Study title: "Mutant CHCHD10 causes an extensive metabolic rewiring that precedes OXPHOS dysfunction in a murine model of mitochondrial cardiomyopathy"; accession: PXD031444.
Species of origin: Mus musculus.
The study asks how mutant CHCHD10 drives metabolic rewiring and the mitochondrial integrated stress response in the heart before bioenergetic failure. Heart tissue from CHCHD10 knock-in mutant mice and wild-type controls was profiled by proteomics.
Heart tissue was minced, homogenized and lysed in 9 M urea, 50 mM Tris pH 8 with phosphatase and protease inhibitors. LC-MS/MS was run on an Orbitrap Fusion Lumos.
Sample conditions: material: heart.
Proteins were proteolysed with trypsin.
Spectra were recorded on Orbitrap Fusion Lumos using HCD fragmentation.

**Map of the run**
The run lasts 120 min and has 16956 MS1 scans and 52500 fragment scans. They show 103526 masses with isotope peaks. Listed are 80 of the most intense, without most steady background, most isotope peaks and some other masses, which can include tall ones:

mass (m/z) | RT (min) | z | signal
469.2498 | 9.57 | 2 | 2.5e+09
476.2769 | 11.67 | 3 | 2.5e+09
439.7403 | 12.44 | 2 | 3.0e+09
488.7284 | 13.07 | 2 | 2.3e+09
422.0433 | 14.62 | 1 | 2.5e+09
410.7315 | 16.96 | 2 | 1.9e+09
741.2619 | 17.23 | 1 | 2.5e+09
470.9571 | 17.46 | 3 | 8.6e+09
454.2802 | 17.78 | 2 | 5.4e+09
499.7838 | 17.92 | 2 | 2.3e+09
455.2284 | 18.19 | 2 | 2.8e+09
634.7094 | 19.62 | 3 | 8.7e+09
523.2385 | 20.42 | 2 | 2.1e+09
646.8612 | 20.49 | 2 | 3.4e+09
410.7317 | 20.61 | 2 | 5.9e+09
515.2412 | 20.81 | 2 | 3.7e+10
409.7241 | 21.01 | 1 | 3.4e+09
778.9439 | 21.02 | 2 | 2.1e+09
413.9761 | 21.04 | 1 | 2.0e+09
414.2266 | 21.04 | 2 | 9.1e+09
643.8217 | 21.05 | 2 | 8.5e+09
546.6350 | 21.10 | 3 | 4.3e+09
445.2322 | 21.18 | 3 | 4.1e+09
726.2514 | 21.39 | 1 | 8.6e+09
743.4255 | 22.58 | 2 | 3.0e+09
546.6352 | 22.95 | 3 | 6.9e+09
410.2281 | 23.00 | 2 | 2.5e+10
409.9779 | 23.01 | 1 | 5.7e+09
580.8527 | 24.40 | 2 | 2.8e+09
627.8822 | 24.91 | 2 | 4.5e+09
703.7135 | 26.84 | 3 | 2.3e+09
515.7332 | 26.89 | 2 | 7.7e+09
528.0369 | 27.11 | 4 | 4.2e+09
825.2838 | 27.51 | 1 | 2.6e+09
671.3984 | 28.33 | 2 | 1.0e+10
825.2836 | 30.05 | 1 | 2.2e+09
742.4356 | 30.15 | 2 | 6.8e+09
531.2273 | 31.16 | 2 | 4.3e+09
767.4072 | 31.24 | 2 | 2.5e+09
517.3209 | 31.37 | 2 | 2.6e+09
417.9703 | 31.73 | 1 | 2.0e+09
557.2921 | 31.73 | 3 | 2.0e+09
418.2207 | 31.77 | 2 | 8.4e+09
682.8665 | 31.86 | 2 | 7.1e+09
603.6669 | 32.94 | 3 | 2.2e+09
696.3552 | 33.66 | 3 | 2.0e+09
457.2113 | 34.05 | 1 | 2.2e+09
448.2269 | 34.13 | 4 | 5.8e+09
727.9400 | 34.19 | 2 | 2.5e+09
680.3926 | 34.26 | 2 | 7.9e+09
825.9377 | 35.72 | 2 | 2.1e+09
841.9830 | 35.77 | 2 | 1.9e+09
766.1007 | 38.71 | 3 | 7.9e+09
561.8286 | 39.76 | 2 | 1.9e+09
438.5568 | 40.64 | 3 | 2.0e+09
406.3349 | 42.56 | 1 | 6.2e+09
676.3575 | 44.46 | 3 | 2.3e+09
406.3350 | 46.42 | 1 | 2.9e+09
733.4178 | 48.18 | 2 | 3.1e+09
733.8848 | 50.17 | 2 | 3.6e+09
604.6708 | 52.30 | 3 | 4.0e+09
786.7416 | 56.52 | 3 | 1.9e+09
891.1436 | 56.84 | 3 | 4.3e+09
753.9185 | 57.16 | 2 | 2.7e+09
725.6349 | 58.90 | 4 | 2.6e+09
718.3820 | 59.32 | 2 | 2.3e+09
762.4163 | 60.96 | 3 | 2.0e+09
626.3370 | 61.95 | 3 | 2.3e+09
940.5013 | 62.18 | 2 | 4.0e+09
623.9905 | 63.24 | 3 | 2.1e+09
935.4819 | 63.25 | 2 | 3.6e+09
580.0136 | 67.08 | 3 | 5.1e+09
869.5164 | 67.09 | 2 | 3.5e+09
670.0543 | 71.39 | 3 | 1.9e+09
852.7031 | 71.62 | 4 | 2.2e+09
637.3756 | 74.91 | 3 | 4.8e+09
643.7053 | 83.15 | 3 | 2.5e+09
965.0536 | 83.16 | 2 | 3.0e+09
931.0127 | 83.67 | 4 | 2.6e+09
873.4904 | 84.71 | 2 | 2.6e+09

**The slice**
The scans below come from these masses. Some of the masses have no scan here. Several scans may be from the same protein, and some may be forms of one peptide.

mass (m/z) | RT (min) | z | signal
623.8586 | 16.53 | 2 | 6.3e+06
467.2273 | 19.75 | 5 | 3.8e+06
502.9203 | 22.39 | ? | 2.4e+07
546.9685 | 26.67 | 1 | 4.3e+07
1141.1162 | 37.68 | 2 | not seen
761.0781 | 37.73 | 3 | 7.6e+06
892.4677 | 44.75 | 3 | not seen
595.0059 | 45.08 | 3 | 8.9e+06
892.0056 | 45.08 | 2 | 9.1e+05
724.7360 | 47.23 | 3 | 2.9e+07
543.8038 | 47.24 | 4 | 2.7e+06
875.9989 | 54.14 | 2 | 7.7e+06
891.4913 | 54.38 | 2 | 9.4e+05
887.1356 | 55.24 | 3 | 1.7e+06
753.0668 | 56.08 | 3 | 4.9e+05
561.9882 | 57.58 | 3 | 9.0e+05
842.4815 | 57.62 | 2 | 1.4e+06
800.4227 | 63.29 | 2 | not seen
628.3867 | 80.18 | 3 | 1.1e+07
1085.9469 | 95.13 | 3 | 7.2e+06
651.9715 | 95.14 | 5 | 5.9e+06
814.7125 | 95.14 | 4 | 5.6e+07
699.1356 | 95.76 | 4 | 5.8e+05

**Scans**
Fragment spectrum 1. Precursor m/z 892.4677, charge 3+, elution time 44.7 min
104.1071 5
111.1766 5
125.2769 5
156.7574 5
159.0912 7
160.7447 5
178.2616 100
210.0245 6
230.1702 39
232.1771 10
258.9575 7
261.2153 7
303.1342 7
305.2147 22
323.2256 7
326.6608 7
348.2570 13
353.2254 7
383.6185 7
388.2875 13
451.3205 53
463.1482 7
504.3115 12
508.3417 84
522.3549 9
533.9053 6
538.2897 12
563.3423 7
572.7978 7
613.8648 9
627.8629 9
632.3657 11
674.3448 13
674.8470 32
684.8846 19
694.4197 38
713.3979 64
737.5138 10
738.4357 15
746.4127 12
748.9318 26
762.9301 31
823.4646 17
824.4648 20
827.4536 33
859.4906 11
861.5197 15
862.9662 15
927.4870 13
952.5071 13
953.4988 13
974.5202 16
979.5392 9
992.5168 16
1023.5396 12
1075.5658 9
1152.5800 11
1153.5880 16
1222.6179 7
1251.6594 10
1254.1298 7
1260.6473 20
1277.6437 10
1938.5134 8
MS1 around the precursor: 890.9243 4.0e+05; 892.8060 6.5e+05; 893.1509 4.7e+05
Fragment assignments: y1 +K[+304.2071] = 451.3205, y2 +A = 522.3549, y4 +DT = 738.4357, y8++ = 572.7978, b3 +[+304.2071]-GAA = 504.3115, b4 +Q = 632.3657, b6 +GG = 746.4127, b7 +L = 859.4906, b8 +D = 974.5202, b9 +T = 1075.5658, y7-CH4SO = 979.5392, cleaved tag = 305.2147
Proposed peptide: [+304.2071]-GAAQGGLDTSNAALTGTM[+15.9949]DTAK[+304.2071]
Probability correct: 90%
Further peaks fit a co-eluting peptide: [+304.2071]-K[+304.2071]TTGEENGVEAEEWGK[+304.2071], charge 3, m/z 892.82; its peaks: y2 = 508.3417, y3 = 694.4197, y4 = 823.4646, y5 = 952.5071, y6 = 1023.5396, y7 = 1152.5800, y8 = 1251.6594

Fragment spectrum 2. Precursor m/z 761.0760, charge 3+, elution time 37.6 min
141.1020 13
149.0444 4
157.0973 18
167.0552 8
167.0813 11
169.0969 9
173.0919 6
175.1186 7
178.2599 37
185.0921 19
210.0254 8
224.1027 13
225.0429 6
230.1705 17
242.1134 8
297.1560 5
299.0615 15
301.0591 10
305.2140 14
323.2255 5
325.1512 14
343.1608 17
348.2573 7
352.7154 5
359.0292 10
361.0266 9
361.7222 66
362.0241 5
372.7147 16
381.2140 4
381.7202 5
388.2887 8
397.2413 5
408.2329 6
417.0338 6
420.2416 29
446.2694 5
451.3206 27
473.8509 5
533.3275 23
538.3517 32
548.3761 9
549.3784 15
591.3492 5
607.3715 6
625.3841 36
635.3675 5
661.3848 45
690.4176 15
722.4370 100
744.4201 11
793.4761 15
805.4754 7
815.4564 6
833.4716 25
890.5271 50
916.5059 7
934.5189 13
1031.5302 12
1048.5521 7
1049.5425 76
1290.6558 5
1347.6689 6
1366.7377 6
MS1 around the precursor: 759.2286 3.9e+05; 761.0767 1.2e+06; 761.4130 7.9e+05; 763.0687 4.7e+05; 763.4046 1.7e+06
Fragment assignments: y1 +K[+304.2071] = 451.3206, y2 +S = 538.3517, y3 +S = 625.3841, y4 +P = 722.4370, y4++ = 361.7222, y5 +A = 793.4761, y5++ = 397.2413, y6 +P = 890.5271, b1 +[+304.2071]-D = 420.2416, b2 +L = 533.3275, b3 +Q = 661.3848, b5 +TA = 833.4716, b6 +T = 934.5189, b7 +D = 1049.5425, b10 +PSG = 1290.6558, y3-H2O = 607.3715, y4-H2O++ = 352.7154, b4-H2O = 744.4201, b5-H2O = 815.4564, b6-H2O = 916.5059, b7-H2O = 1031.5302, a5 = 805.4754, internal PA-CO = 141.1020, internal PS-CO = 157.0973, internal PS-H2O = 167.0813, internal PA = 169.0969, internal TA = 173.0919, internal PS = 185.0921, internal PSG-H2O = 224.1027, internal PSG = 242.1134, internal PSGT = 343.1608, cleaved tag = 305.2140
Proposed peptide: [+304.2071]-DLQTATDPSGTPAPSSK[+304.2071]
Probability correct: 99%

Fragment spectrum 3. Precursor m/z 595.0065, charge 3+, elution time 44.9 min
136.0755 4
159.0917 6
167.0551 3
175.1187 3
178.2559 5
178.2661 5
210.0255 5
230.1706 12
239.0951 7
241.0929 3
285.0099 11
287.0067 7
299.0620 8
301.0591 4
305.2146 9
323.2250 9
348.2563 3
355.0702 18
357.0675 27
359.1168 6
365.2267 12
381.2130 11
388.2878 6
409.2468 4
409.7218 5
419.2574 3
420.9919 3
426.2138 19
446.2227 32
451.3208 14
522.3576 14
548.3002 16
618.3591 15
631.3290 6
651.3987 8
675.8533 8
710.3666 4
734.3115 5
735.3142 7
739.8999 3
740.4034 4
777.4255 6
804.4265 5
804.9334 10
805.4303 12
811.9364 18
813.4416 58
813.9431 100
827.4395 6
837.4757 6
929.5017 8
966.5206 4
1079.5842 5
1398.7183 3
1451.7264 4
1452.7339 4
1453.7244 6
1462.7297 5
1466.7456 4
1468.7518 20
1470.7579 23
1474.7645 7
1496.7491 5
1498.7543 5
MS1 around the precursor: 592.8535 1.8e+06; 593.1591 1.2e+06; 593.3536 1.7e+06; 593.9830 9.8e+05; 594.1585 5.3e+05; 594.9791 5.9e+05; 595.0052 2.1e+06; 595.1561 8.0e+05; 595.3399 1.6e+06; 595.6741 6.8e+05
Fragment assignments: y1 +K[+304.2071] = 451.3208, y2 +A = 522.3576, y3 +E = 651.3987, y4 +W = 837.4757, y5 +E = 966.5206, y7++ +IR = 618.3591, b1 +[+304.2071]-N = 419.2574, b2 +E = 548.3002, b4++ +IR = 409.2468, b7++ +EWE = 631.3290, b5-NH3 = 929.5017, imm(W) = 159.0917, cleaved tag = 305.2146
Proposed peptide: [+304.2071]-NEIREWEAK[+304.2071]
Probability correct: 99%

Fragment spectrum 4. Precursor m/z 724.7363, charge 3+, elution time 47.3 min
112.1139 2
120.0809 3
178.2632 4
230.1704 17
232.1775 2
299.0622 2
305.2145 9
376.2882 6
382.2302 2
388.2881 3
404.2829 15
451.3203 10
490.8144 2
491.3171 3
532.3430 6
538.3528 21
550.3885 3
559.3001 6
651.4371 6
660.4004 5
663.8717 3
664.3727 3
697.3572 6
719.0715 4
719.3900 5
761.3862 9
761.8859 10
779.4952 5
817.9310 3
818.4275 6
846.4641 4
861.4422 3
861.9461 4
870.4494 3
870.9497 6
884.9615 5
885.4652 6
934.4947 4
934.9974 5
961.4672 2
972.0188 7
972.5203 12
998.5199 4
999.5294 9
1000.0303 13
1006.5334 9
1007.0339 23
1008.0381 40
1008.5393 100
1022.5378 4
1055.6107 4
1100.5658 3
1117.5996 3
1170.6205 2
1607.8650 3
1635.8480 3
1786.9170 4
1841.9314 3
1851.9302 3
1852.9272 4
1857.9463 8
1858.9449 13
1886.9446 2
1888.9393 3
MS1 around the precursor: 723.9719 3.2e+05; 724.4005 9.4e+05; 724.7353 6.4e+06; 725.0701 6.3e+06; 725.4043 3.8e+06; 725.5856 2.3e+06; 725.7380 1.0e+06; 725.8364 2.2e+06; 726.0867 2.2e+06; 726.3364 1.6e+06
Fragment assignments: y1 +K[+304.2071] = 451.3203, y2 +S = 538.3528, y3 +I = 651.4371, y4 +Q = 779.4952, y6 +FE = 1055.6107, y8++ +RD = 663.8717, y12++ = 884.9615, b1 +[+304.2071]-V = 404.2829, b2 +Q = 532.3430, b3 +Q = 660.4004, b5 +GE = 846.4641, b7 +RD = 1117.5996, b7++ = 559.3001, b9++ +FE = 697.3572, b10++ +Q = 761.3862, b11++ +I = 817.9310, b12++ +S = 861.4422, y9-H2O++ = 719.3900, b7-NH3 = 1100.5658, a1 = 376.2882, imm(F) = 120.0809, cleaved tag = 305.2145, y8++ M+1 = 664.3727, b10++ M+1 = 761.8859, b12++ M+1 = 861.9461, y12++ M+1 = 885.4652
Proposed peptide: [+304.2071]-VQQGERDFEQISK[+304.2071]
Probability correct: 99%

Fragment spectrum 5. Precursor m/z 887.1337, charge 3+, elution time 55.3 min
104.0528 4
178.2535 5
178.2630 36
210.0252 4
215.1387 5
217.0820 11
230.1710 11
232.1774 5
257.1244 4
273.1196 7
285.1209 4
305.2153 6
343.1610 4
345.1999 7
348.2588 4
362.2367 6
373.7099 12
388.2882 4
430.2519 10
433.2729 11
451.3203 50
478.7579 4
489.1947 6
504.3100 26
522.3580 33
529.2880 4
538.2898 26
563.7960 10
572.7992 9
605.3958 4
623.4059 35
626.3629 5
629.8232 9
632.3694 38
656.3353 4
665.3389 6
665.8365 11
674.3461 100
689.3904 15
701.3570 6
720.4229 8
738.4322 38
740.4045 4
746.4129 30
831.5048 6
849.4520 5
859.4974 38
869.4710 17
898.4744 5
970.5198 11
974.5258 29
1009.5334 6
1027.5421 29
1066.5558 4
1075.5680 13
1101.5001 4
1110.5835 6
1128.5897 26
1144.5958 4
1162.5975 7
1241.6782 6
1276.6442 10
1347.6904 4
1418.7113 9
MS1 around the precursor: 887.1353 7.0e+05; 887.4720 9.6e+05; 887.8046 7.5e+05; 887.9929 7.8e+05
Against scan 1, the neutral mass is about 16.00 Da lighter. Recurring here: that scan's b4, b6, b7, b8, b9, y1, y2 and y4.
Fragment assignments: y1 +K[+304.2071] = 451.3203, y2 +A = 522.3580, y3 +T = 623.4059, y4 +D = 738.4322, y5 +M = 869.4710, y6 +T = 970.5198, y7 +G = 1027.5421, y8 +T = 1128.5897, y9 +L = 1241.6782, b1 +[+304.2071]-G = 362.2367, b2 +A = 433.2729, b3 +A = 504.3100, b4 +Q = 632.3694, b5 +G = 689.3904, b6 +G = 746.4129, b7 +L = 859.4974, b8 +D = 974.5258, b9 +T = 1075.5680, b10 +S = 1162.5975, b11 +N = 1276.6442, b12 +A = 1347.6904, b13 +A = 1418.7113, y3-H2O = 605.3958, y4-H2O = 720.4229, y7-H2O = 1009.5334, y8-H2O = 1110.5835, b10-H2O = 1144.5958, a7 = 831.5048, internal LT = 215.1387, internal DT = 217.0820, internal AQG = 257.1244, internal SNA = 273.1196, internal GGLD = 343.1610, imm(M) = 104.0528, cleaved tag = 305.2153
Proposed peptide: [+304.2071]-GAAQGGLDTSNAALTGTMDTAK[+304.2071]
Probability correct: 99%

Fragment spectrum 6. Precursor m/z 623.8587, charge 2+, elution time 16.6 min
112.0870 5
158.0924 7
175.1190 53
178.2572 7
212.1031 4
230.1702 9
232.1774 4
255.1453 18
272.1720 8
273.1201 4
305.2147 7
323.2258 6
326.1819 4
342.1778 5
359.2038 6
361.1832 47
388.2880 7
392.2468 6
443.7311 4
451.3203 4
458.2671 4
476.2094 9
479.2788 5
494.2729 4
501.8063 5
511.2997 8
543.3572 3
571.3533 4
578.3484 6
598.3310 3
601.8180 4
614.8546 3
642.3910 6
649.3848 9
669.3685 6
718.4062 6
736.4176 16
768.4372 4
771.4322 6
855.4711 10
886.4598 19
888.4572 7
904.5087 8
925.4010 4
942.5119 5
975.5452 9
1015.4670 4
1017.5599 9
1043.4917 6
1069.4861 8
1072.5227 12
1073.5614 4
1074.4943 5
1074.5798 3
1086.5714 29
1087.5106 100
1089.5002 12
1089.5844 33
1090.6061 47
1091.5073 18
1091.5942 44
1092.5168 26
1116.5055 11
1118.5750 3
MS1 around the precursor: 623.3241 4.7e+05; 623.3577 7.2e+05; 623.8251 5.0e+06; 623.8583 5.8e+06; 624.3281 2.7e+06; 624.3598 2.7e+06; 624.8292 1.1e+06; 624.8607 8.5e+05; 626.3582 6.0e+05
Fragment assignments: y1 +R = 175.1190, y2 +P = 272.1720, y5 +PAA = 511.2997, y6 +S = 598.3310, y7 +A = 669.3685, y8 +V = 768.4372, y9 +S = 855.4711, b1 +[+304.2071]-S = 392.2468, b2 +S = 479.2788, b3 +V = 578.3484, b4 +A = 649.3848, b5 +S = 736.4176, b7 +PA = 904.5087, b8 +A = 975.5452, y1-NH3 = 158.0924, y2-NH3 = 255.1453, y3-NH3 = 326.1819, y5-NH3 = 494.2729, b5-H2O = 718.4062, precursor-H2O++ = 614.8546, imm(R-NH3) = 112.0870, cleaved tag = 305.2147
Proposed peptide: [+304.2071]-SSVASPAAPR
Probability correct: 99%

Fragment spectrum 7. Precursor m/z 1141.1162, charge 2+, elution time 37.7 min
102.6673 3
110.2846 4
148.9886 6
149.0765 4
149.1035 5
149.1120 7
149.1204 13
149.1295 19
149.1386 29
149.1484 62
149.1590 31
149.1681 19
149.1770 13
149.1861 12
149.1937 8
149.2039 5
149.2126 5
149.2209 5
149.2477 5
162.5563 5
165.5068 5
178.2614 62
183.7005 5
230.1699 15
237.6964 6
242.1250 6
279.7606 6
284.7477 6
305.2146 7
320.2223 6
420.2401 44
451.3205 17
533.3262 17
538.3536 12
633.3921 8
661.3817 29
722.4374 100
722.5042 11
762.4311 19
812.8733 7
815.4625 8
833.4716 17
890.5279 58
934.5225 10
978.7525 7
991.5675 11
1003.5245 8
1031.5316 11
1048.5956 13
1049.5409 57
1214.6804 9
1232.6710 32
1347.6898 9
The same neutral mass as scan 2, at another charge and at about the same time. The peaks in common include scan 2's b3, b5, b6, b7, y1, y2, y4 and y6.
Fragment assignments: y1 +K[+304.2071] = 451.3205, y2 +S = 538.3536, y4 +PS = 722.4374, y6 +PA = 890.5279, y7 +T = 991.5675, y8 +G = 1048.5956, y10 +PS = 1232.6710, y11 +D = 1347.6898, b1 +[+304.2071]-D = 420.2401, b2 +L = 533.3262, b3 +Q = 661.3817, b4 +T = 762.4311, b5 +A = 833.4716, b6 +T = 934.5225, b7 +D = 1049.5409, y10-H2O = 1214.6804, b5-H2O = 815.4625, b7-H2O = 1031.5316, a3 = 633.3921, cleaved tag = 305.2146
Proposed peptide: [+304.2071]-DLQTATDPSGTPAPSSK[+304.2071]
Probability correct: 99%

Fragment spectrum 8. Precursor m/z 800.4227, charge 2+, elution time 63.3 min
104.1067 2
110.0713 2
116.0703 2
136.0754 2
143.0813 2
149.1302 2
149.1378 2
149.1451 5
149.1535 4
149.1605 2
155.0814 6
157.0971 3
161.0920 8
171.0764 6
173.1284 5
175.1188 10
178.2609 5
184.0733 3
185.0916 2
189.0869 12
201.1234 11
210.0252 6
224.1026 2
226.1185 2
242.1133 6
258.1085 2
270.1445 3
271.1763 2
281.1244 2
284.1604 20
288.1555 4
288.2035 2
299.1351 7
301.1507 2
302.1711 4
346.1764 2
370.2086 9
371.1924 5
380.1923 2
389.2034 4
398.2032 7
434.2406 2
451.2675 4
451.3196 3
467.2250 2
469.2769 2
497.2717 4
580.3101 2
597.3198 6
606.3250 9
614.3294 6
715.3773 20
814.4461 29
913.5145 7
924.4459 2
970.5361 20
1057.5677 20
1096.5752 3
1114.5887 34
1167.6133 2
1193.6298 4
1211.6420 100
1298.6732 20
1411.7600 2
Fragment assignments: y1 +R = 175.1188, y2 +L = 288.2035, y3 +Y = 451.2675, y4 +Y = 614.3294, y5 +T = 715.3773, y6 +V = 814.4461, y7 +V = 913.5145, y8 +G = 970.5361, y9 +S = 1057.5677, y10 +G = 1114.5887, y11 +P = 1211.6420, y11++ = 606.3250, y12 +S = 1298.6732, y13 +L = 1411.7600, b2 +TS = 189.0869, b3 +L = 302.1711, b4 +S = 389.2034, y2-NH3 = 271.1763, y3-NH3 = 434.2406, y10-H2O = 1096.5752, y11-H2O = 1193.6298, y11-H2O++ = 597.3198, b2-H2O = 171.0764, b3-H2O = 284.1604, b4-H2O = 371.1924, a2 = 161.0920, internal PG = 155.0814, internal GV = 157.0971, internal SL-CO = 173.1284, internal SP = 185.0916, internal SL = 201.1234, internal SPG-H2O = 224.1026, internal SPG = 242.1133, internal SLS-H2O = 270.1445, internal SLS = 288.1555, internal PGSG = 299.1351, internal GSGV = 301.1507, internal PGSGV = 398.2032, internal PGSGVV = 497.2717, imm(Y) = 136.0754
Proposed peptide: TSLSPGSGVVTYYLR
Probability correct: 99%

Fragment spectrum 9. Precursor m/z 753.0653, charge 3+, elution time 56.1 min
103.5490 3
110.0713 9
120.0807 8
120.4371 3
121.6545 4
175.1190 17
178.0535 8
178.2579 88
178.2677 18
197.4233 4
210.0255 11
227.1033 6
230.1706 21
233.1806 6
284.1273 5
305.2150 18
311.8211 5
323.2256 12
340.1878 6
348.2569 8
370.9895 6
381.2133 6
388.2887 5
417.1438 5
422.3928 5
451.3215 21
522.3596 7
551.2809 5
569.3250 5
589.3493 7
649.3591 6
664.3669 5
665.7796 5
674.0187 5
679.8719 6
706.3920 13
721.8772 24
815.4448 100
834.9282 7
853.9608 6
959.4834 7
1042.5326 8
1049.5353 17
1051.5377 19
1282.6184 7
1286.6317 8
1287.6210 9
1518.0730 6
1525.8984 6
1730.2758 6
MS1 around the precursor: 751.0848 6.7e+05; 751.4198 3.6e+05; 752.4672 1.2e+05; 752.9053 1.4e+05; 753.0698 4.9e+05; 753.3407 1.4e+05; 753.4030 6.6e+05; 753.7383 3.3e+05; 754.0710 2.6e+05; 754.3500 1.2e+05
Fragment assignments: y1 +R = 175.1190, y5 = 589.3493, y7 +PE = 815.4448, y12++ = 853.9608, b2 +[+304.2071]-MD = 551.2809, b6++ = 664.3669, b7++ +D = 721.8772, b9++ +PE = 834.9282, internal PEL = 340.1878, cleaved tag = 305.2150
Proposed peptide: [+304.2071]-MDTNK[+304.2071]EDPELMLGR
Probability correct: 65%

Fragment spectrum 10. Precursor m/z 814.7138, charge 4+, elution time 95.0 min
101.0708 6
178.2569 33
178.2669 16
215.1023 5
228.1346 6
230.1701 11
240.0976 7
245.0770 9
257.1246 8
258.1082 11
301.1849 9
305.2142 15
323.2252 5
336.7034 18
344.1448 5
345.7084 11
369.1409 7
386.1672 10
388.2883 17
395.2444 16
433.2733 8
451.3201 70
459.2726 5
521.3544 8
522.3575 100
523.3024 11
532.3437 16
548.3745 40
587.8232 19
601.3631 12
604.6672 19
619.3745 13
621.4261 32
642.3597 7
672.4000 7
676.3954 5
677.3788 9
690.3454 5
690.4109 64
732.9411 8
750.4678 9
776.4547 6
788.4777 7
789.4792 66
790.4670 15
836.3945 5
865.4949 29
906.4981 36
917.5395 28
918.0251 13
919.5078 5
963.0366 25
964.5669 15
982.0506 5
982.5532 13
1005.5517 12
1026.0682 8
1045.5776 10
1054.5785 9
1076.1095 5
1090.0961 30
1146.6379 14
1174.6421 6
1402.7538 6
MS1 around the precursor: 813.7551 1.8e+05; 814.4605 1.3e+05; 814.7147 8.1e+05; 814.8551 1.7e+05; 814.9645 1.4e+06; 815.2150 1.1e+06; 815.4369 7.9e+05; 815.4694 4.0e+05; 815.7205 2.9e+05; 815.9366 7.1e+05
Fragment assignments: y1 +K[+304.2071] = 451.3201, y2 +A = 522.3575, y3 +V = 621.4261, y4 +E = 750.4678, y5 +D = 865.4949, y6 +V = 964.5669, b2 +[+304.2071]-GA = 433.2733, b3 +V = 532.3437, b4 +S = 619.3745, b5 +A = 690.4109, b6 +V = 789.4792, b7 +Q = 917.5395, b9 +QE = 1174.6421, b11 +LD = 1402.7538, b12++ +K[+304.2071] = 918.0251, b13++ +E = 982.5532, b14++ +S = 1026.0682, b15++ +G = 1054.5785, b16++ +A = 1090.0961, b17++ +L = 1146.6379, b4-H2O = 601.3631, b5-H2O = 672.4000, internal VD = 215.1023, internal VQ = 228.1346, internal QE-H2O = 240.0976, internal DE = 245.0770, internal QQ = 257.1246, internal QE = 258.1082, internal VDE = 344.1448, internal QQE = 386.1672, internal DK[+304.2071]E = 677.3788, internal ELDK[+304.2071] = 790.4670, imm(Q) = 101.0708, cleaved tag = 305.2142
Proposed peptide: [+304.2071]-GAVSAVQQELDK[+304.2071]ESGALVDEVAK[+304.2071]
Probability correct: 99%

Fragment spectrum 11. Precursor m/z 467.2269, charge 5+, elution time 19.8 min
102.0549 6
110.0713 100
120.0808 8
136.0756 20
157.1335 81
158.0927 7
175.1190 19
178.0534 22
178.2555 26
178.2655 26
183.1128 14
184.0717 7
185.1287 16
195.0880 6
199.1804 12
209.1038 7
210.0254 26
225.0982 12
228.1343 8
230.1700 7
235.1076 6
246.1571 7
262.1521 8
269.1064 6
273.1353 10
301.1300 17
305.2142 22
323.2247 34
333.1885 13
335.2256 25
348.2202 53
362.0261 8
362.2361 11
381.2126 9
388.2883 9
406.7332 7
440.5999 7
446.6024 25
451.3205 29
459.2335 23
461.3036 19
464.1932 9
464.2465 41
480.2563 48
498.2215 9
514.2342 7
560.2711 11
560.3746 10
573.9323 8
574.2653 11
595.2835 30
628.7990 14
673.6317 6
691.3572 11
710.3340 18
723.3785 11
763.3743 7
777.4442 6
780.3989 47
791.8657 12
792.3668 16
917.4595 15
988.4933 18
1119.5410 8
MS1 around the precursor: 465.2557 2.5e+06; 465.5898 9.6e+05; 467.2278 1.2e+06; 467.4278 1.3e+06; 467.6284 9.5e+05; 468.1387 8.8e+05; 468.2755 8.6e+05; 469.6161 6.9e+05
Fragment assignments: y1 +K[+304.2071] = 451.3205, y3++ +YM[+15.9949] = 381.2126, b1 +[+304.2071]-G = 362.2361, b2 +V = 461.3036, b3 +V = 560.3746, b5++ +HD = 406.7332, b6++ +D = 464.2465, imm(E) = 102.0549, imm(H) = 110.0713, imm(Y) = 136.0756, cleaved tag = 305.2142
Proposed peptide: [+304.2071]-GVVHDDMEC[+57.0215]SHYM[+15.9949]K[+304.2071]
Probability correct: 90%
Alternatives: [+304.2071]-GVVHDDM[+15.9949]EC[+57.0215]SHYMK[+304.2071] - 10%
Same sequence; the site is what is uncertain.

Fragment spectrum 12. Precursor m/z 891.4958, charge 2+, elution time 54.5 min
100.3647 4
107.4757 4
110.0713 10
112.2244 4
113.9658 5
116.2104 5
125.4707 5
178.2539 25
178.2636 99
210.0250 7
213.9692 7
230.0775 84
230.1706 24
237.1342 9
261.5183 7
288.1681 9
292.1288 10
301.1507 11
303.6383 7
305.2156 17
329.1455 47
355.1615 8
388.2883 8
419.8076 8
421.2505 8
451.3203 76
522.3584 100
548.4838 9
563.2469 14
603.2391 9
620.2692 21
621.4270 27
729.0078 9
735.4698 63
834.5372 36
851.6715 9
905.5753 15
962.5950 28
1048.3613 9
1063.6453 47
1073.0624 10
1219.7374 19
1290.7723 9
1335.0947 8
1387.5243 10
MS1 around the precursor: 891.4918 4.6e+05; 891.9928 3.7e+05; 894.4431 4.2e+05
Fragment assignments: y1 +K[+304.2071] = 451.3203, y2 +A = 522.3584, y3 +V = 621.4270, y4 +N = 735.4698, y5 +V = 834.5372, y6 +A = 905.5753, y7 +G = 962.5950, y8 +T = 1063.6453, y10 +GV = 1219.7374, y11 +A = 1290.7723, b2 +DN = 230.0775, b3 +V = 329.1455, b5 +YA = 563.2469, b6 +G = 620.2692, b6-NH3 = 603.2391, a3 = 301.1507, internal YAG = 292.1288, cleaved tag = 305.2156
Proposed peptide: DNVYAGVTGAVNVAK[+304.2071]
Probability correct: 90%

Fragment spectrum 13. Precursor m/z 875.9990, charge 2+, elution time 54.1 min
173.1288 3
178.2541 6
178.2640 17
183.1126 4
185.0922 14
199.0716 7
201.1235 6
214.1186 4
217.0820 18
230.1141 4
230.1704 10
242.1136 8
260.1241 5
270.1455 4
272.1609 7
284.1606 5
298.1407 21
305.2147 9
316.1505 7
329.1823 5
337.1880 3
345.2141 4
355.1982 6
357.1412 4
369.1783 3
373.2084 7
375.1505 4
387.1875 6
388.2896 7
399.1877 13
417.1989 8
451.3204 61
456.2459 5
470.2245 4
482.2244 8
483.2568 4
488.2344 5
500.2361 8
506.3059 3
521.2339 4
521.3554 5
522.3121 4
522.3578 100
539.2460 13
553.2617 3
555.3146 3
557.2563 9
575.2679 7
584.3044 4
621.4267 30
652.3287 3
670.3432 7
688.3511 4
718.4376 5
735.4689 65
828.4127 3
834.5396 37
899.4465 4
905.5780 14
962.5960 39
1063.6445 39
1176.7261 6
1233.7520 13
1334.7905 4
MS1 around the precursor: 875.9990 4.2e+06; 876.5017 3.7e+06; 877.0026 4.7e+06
Fragment assignments: y1 +K[+304.2071] = 451.3204, y2 +A = 522.3578, y3 +V = 621.4267, y4 +N = 735.4689, y5 +V = 834.5396, y6 +A = 905.5780, y7 +G = 962.5960, y8 +T = 1063.6445, y9 +L = 1176.7261, y10 +G = 1233.7520, y11 +T = 1334.7905, b2 +DT = 217.0820, b3 +V = 316.1505, b4 +T = 417.1989, b6 +TG = 575.2679, b7 +L = 688.3511, b2-H2O = 199.0716, b3-H2O = 298.1407, b4-H2O = 399.1877, b5-H2O = 500.2361, b6-H2O = 557.2563, b7-H2O = 670.3432, b9-H2O = 828.4127, b10-H2O = 899.4465, internal TV-CO = 173.1288, internal TV-H2O = 183.1126, internal TV = 201.1235, internal VN = 214.1186, internal TGA = 230.1141, internal TTG-H2O = 242.1136, internal TTG = 260.1241, internal TGL = 272.1609, internal GLTG = 329.1823, internal TTGL = 373.2084, cleaved tag = 305.2147
Proposed peptide: DTVTTGLTGAVNVAK[+304.2071]
Probability correct: 99%

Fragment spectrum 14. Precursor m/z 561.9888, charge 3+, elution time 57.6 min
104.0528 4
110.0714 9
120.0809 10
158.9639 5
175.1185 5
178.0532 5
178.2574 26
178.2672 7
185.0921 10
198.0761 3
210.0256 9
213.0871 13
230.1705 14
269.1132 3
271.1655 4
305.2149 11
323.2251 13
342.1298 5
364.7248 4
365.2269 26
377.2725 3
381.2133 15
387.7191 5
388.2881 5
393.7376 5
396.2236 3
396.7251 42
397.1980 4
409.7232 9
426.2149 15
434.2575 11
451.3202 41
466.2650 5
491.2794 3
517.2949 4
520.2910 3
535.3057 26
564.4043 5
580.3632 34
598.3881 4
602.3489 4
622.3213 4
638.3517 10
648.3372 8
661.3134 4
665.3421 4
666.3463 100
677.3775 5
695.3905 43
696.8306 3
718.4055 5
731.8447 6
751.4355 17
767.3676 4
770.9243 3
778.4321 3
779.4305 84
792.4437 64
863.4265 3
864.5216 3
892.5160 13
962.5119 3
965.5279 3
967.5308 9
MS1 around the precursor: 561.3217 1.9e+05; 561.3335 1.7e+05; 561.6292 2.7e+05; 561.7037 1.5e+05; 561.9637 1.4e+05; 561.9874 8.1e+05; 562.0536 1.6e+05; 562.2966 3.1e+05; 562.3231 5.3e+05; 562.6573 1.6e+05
Fragment assignments: y1 +K[+304.2071] = 451.3202, y2 +E = 580.3632, y3 +D = 695.3905, y4 +P = 792.4437, y4++ = 396.7251, b1 +[+304.2071]-E = 434.2575, b2 +T = 535.3057, b3 +M = 666.3463, b4 +I = 779.4305, b5 +I = 892.5160, y3-H2O = 677.3775, y4-H2O++ = 387.7191, b2-H2O = 517.2949, b3-H2O = 648.3372, a3 = 638.3517, a4 = 751.4355, a5 = 864.5216, internal PD-CO = 185.0921, internal PD = 213.0871, internal PDE = 342.1298, imm(M) = 104.0528, cleaved tag = 305.2149
Proposed peptide: [+304.2071]-ETMIIPDEK[+304.2071]
Probability correct: 99%

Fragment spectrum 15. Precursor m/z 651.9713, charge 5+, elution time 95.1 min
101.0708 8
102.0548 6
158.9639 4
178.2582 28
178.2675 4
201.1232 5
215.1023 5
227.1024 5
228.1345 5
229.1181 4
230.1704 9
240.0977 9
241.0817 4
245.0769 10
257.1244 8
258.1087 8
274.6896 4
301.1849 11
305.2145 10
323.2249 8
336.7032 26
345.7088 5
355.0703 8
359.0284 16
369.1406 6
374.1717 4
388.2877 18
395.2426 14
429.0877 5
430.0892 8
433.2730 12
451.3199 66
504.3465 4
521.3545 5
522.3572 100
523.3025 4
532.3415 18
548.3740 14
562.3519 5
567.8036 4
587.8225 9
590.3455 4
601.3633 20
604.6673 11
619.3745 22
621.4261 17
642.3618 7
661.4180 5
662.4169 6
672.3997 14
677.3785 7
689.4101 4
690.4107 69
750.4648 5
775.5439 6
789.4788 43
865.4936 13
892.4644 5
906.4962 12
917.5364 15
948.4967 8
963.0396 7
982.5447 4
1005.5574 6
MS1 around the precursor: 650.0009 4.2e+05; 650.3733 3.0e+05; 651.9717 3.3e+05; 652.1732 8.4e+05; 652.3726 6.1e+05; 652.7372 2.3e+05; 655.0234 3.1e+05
The same neutral mass as scan 10, in a different charge state and at about the same time. Shared peaks include that scan's b6, b7, b13++, y1, y2, y3, y4 and y5.
Fragment assignments: y1 +K[+304.2071] = 451.3199, y2 +A = 522.3572, y3 +V = 621.4261, y4 +E = 750.4648, y5 +D = 865.4936, b2 +[+304.2071]-GA = 433.2730, b3 +V = 532.3415, b4 +S = 619.3745, b5 +A = 690.4107, b6 +V = 789.4788, b7 +Q = 917.5364, b13++ = 982.5447, b4-H2O = 601.3633, b5-H2O = 672.3997, a3 = 504.3465, a5 = 662.4169, internal LD-CO = 201.1232, internal VD = 215.1023, internal VQ = 228.1345, internal LD = 229.1181, internal QE-H2O = 240.0977, internal DE = 245.0769, internal QQ = 257.1244, internal QE = 258.1087, internal K[+304.2071]E = 562.3519, internal LDK[+304.2071] = 661.4180, internal DK[+304.2071]E = 677.3785, imm(Q) = 101.0708, imm(E) = 102.0548, cleaved tag = 305.2145
Proposed peptide: [+304.2071]-GAVSAVQQELDK[+304.2071]ESGALVDEVAK[+304.2071]
Probability correct: 99%

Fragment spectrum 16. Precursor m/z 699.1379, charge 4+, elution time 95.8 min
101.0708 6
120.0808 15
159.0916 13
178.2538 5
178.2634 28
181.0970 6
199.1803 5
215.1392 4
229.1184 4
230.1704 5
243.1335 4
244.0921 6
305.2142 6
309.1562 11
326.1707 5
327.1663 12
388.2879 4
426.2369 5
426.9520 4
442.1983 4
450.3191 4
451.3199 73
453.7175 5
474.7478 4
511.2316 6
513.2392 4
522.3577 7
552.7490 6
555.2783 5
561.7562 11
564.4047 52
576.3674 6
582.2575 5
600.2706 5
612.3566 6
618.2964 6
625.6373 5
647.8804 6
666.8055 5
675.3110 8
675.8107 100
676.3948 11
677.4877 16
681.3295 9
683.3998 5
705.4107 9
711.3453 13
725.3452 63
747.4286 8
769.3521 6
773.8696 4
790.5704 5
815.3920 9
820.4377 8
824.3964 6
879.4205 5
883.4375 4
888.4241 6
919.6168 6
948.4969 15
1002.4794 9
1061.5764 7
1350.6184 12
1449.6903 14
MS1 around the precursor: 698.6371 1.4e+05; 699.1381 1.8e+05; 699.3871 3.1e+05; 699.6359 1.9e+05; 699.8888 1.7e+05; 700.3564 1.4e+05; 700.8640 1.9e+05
Fragment assignments: y1 +K[+304.2071] = 451.3199, y2 +I = 564.4047, y3 +L = 677.4877, y4 +L = 790.5704, y5 +E = 919.6168, b5++ = 453.7175, b6++ +D = 511.2316, b7++ +T = 561.7562, b8++ +L = 618.2964, b9 +D = 1350.6184, b9++ = 675.8107, b10 +V = 1449.6903, b10++ = 725.3452, b11++ +P = 773.8696, b12++ +T = 824.3964, b13++ +Q = 888.4241, b15++ +VE = 1002.4794, b7-H2O++ = 552.7490, b9-H2O++ = 666.8055, b12-H2O++ = 815.3920, b13-H2O++ = 879.4205, internal TL = 215.1392, internal LD = 229.1184, internal EL = 243.1335, internal PTQ-H2O = 309.1562, internal PTQ = 327.1663, internal VPTQ = 426.2369, internal PTQVE = 555.2783, imm(Q) = 101.0708, imm(F) = 120.0808, cleaved tag = 305.2142
Proposed peptide: [+304.2071]-DFSHDDTLDVPTQVELLIK[+304.2071]
Probability correct: 99%

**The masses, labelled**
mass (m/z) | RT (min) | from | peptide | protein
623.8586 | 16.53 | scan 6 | [+304.2071]-SSVASPAAPR | Mrps35
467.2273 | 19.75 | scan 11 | [+304.2071]-GVVHDDMEC[+57.0215]SHYM[+15.9949]K[+304.2071] (site uncertain) | Metap2
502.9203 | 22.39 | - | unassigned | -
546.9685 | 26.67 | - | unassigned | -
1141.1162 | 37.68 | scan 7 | [+304.2071]-DLQTATDPSGTPAPSSK[+304.2071] | Plin4
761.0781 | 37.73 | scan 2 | [+304.2071]-DLQTATDPSGTPAPSSK[+304.2071] | Plin4
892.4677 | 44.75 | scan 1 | [+304.2071]-GAAQGGLDTSNAALTGTM[+15.9949]DTAK[+304.2071] | Plin4
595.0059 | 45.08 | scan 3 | [+304.2071]-NEIREWEAK[+304.2071] | Snx2
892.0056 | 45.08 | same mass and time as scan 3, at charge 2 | [+304.2071]-NEIREWEAK[+304.2071] | Snx2
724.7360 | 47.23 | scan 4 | [+304.2071]-VQQGERDFEQISK[+304.2071] | Snx2
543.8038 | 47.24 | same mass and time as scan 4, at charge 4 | [+304.2071]-VQQGERDFEQISK[+304.2071] | Snx2
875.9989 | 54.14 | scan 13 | DTVTTGLTGAVNVAK[+304.2071] | Plin4
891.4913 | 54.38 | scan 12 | DNVYAGVTGAVNVAK[+304.2071] | Plin4
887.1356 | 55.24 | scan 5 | [+304.2071]-GAAQGGLDTSNAALTGTMDTAK[+304.2071] | Plin4
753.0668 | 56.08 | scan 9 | [+304.2071]-MDTNK[+304.2071]EDPELMLGR (uncertain) | Mtor, if the peptide is right
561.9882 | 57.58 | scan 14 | [+304.2071]-ETMIIPDEK[+304.2071] | Ogn
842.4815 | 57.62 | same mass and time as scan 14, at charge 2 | [+304.2071]-ETMIIPDEK[+304.2071] | Ogn
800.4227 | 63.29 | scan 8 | TSLSPGSGVVTYYLR | Aco1
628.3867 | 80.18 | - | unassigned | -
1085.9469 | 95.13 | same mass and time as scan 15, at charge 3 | [+304.2071]-GAVSAVQQELDK[+304.2071]ESGALVDEVAK[+304.2071] | Metap2
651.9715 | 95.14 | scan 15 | [+304.2071]-GAVSAVQQELDK[+304.2071]ESGALVDEVAK[+304.2071] | Metap2
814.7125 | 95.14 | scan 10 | [+304.2071]-GAVSAVQQELDK[+304.2071]ESGALVDEVAK[+304.2071] | Metap2
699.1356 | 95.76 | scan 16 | [+304.2071]-DFSHDDTLDVPTQVELLIK[+304.2071] | Mtor

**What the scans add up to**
- Scans 1, 2, 5, 7, 12 and 13: 4 peptides of Perilipin-4 (Plin4, O88492). These scans cover residues 47-63, 231-245, 792-806 and 1005-1026 of its 1403 residues.
- Scans 3 and 4: 2 peptides of Sorting nexin-2 (Snx2, Q9CWK8). These scans cover residues 448-469 of its 519 residues.
- Scans 10, 11 and 15: 2 peptides of Methionine aminopeptidase 2 (Metap2, O08663). These scans cover residues 47-69 and 372-385 of its 478 residues.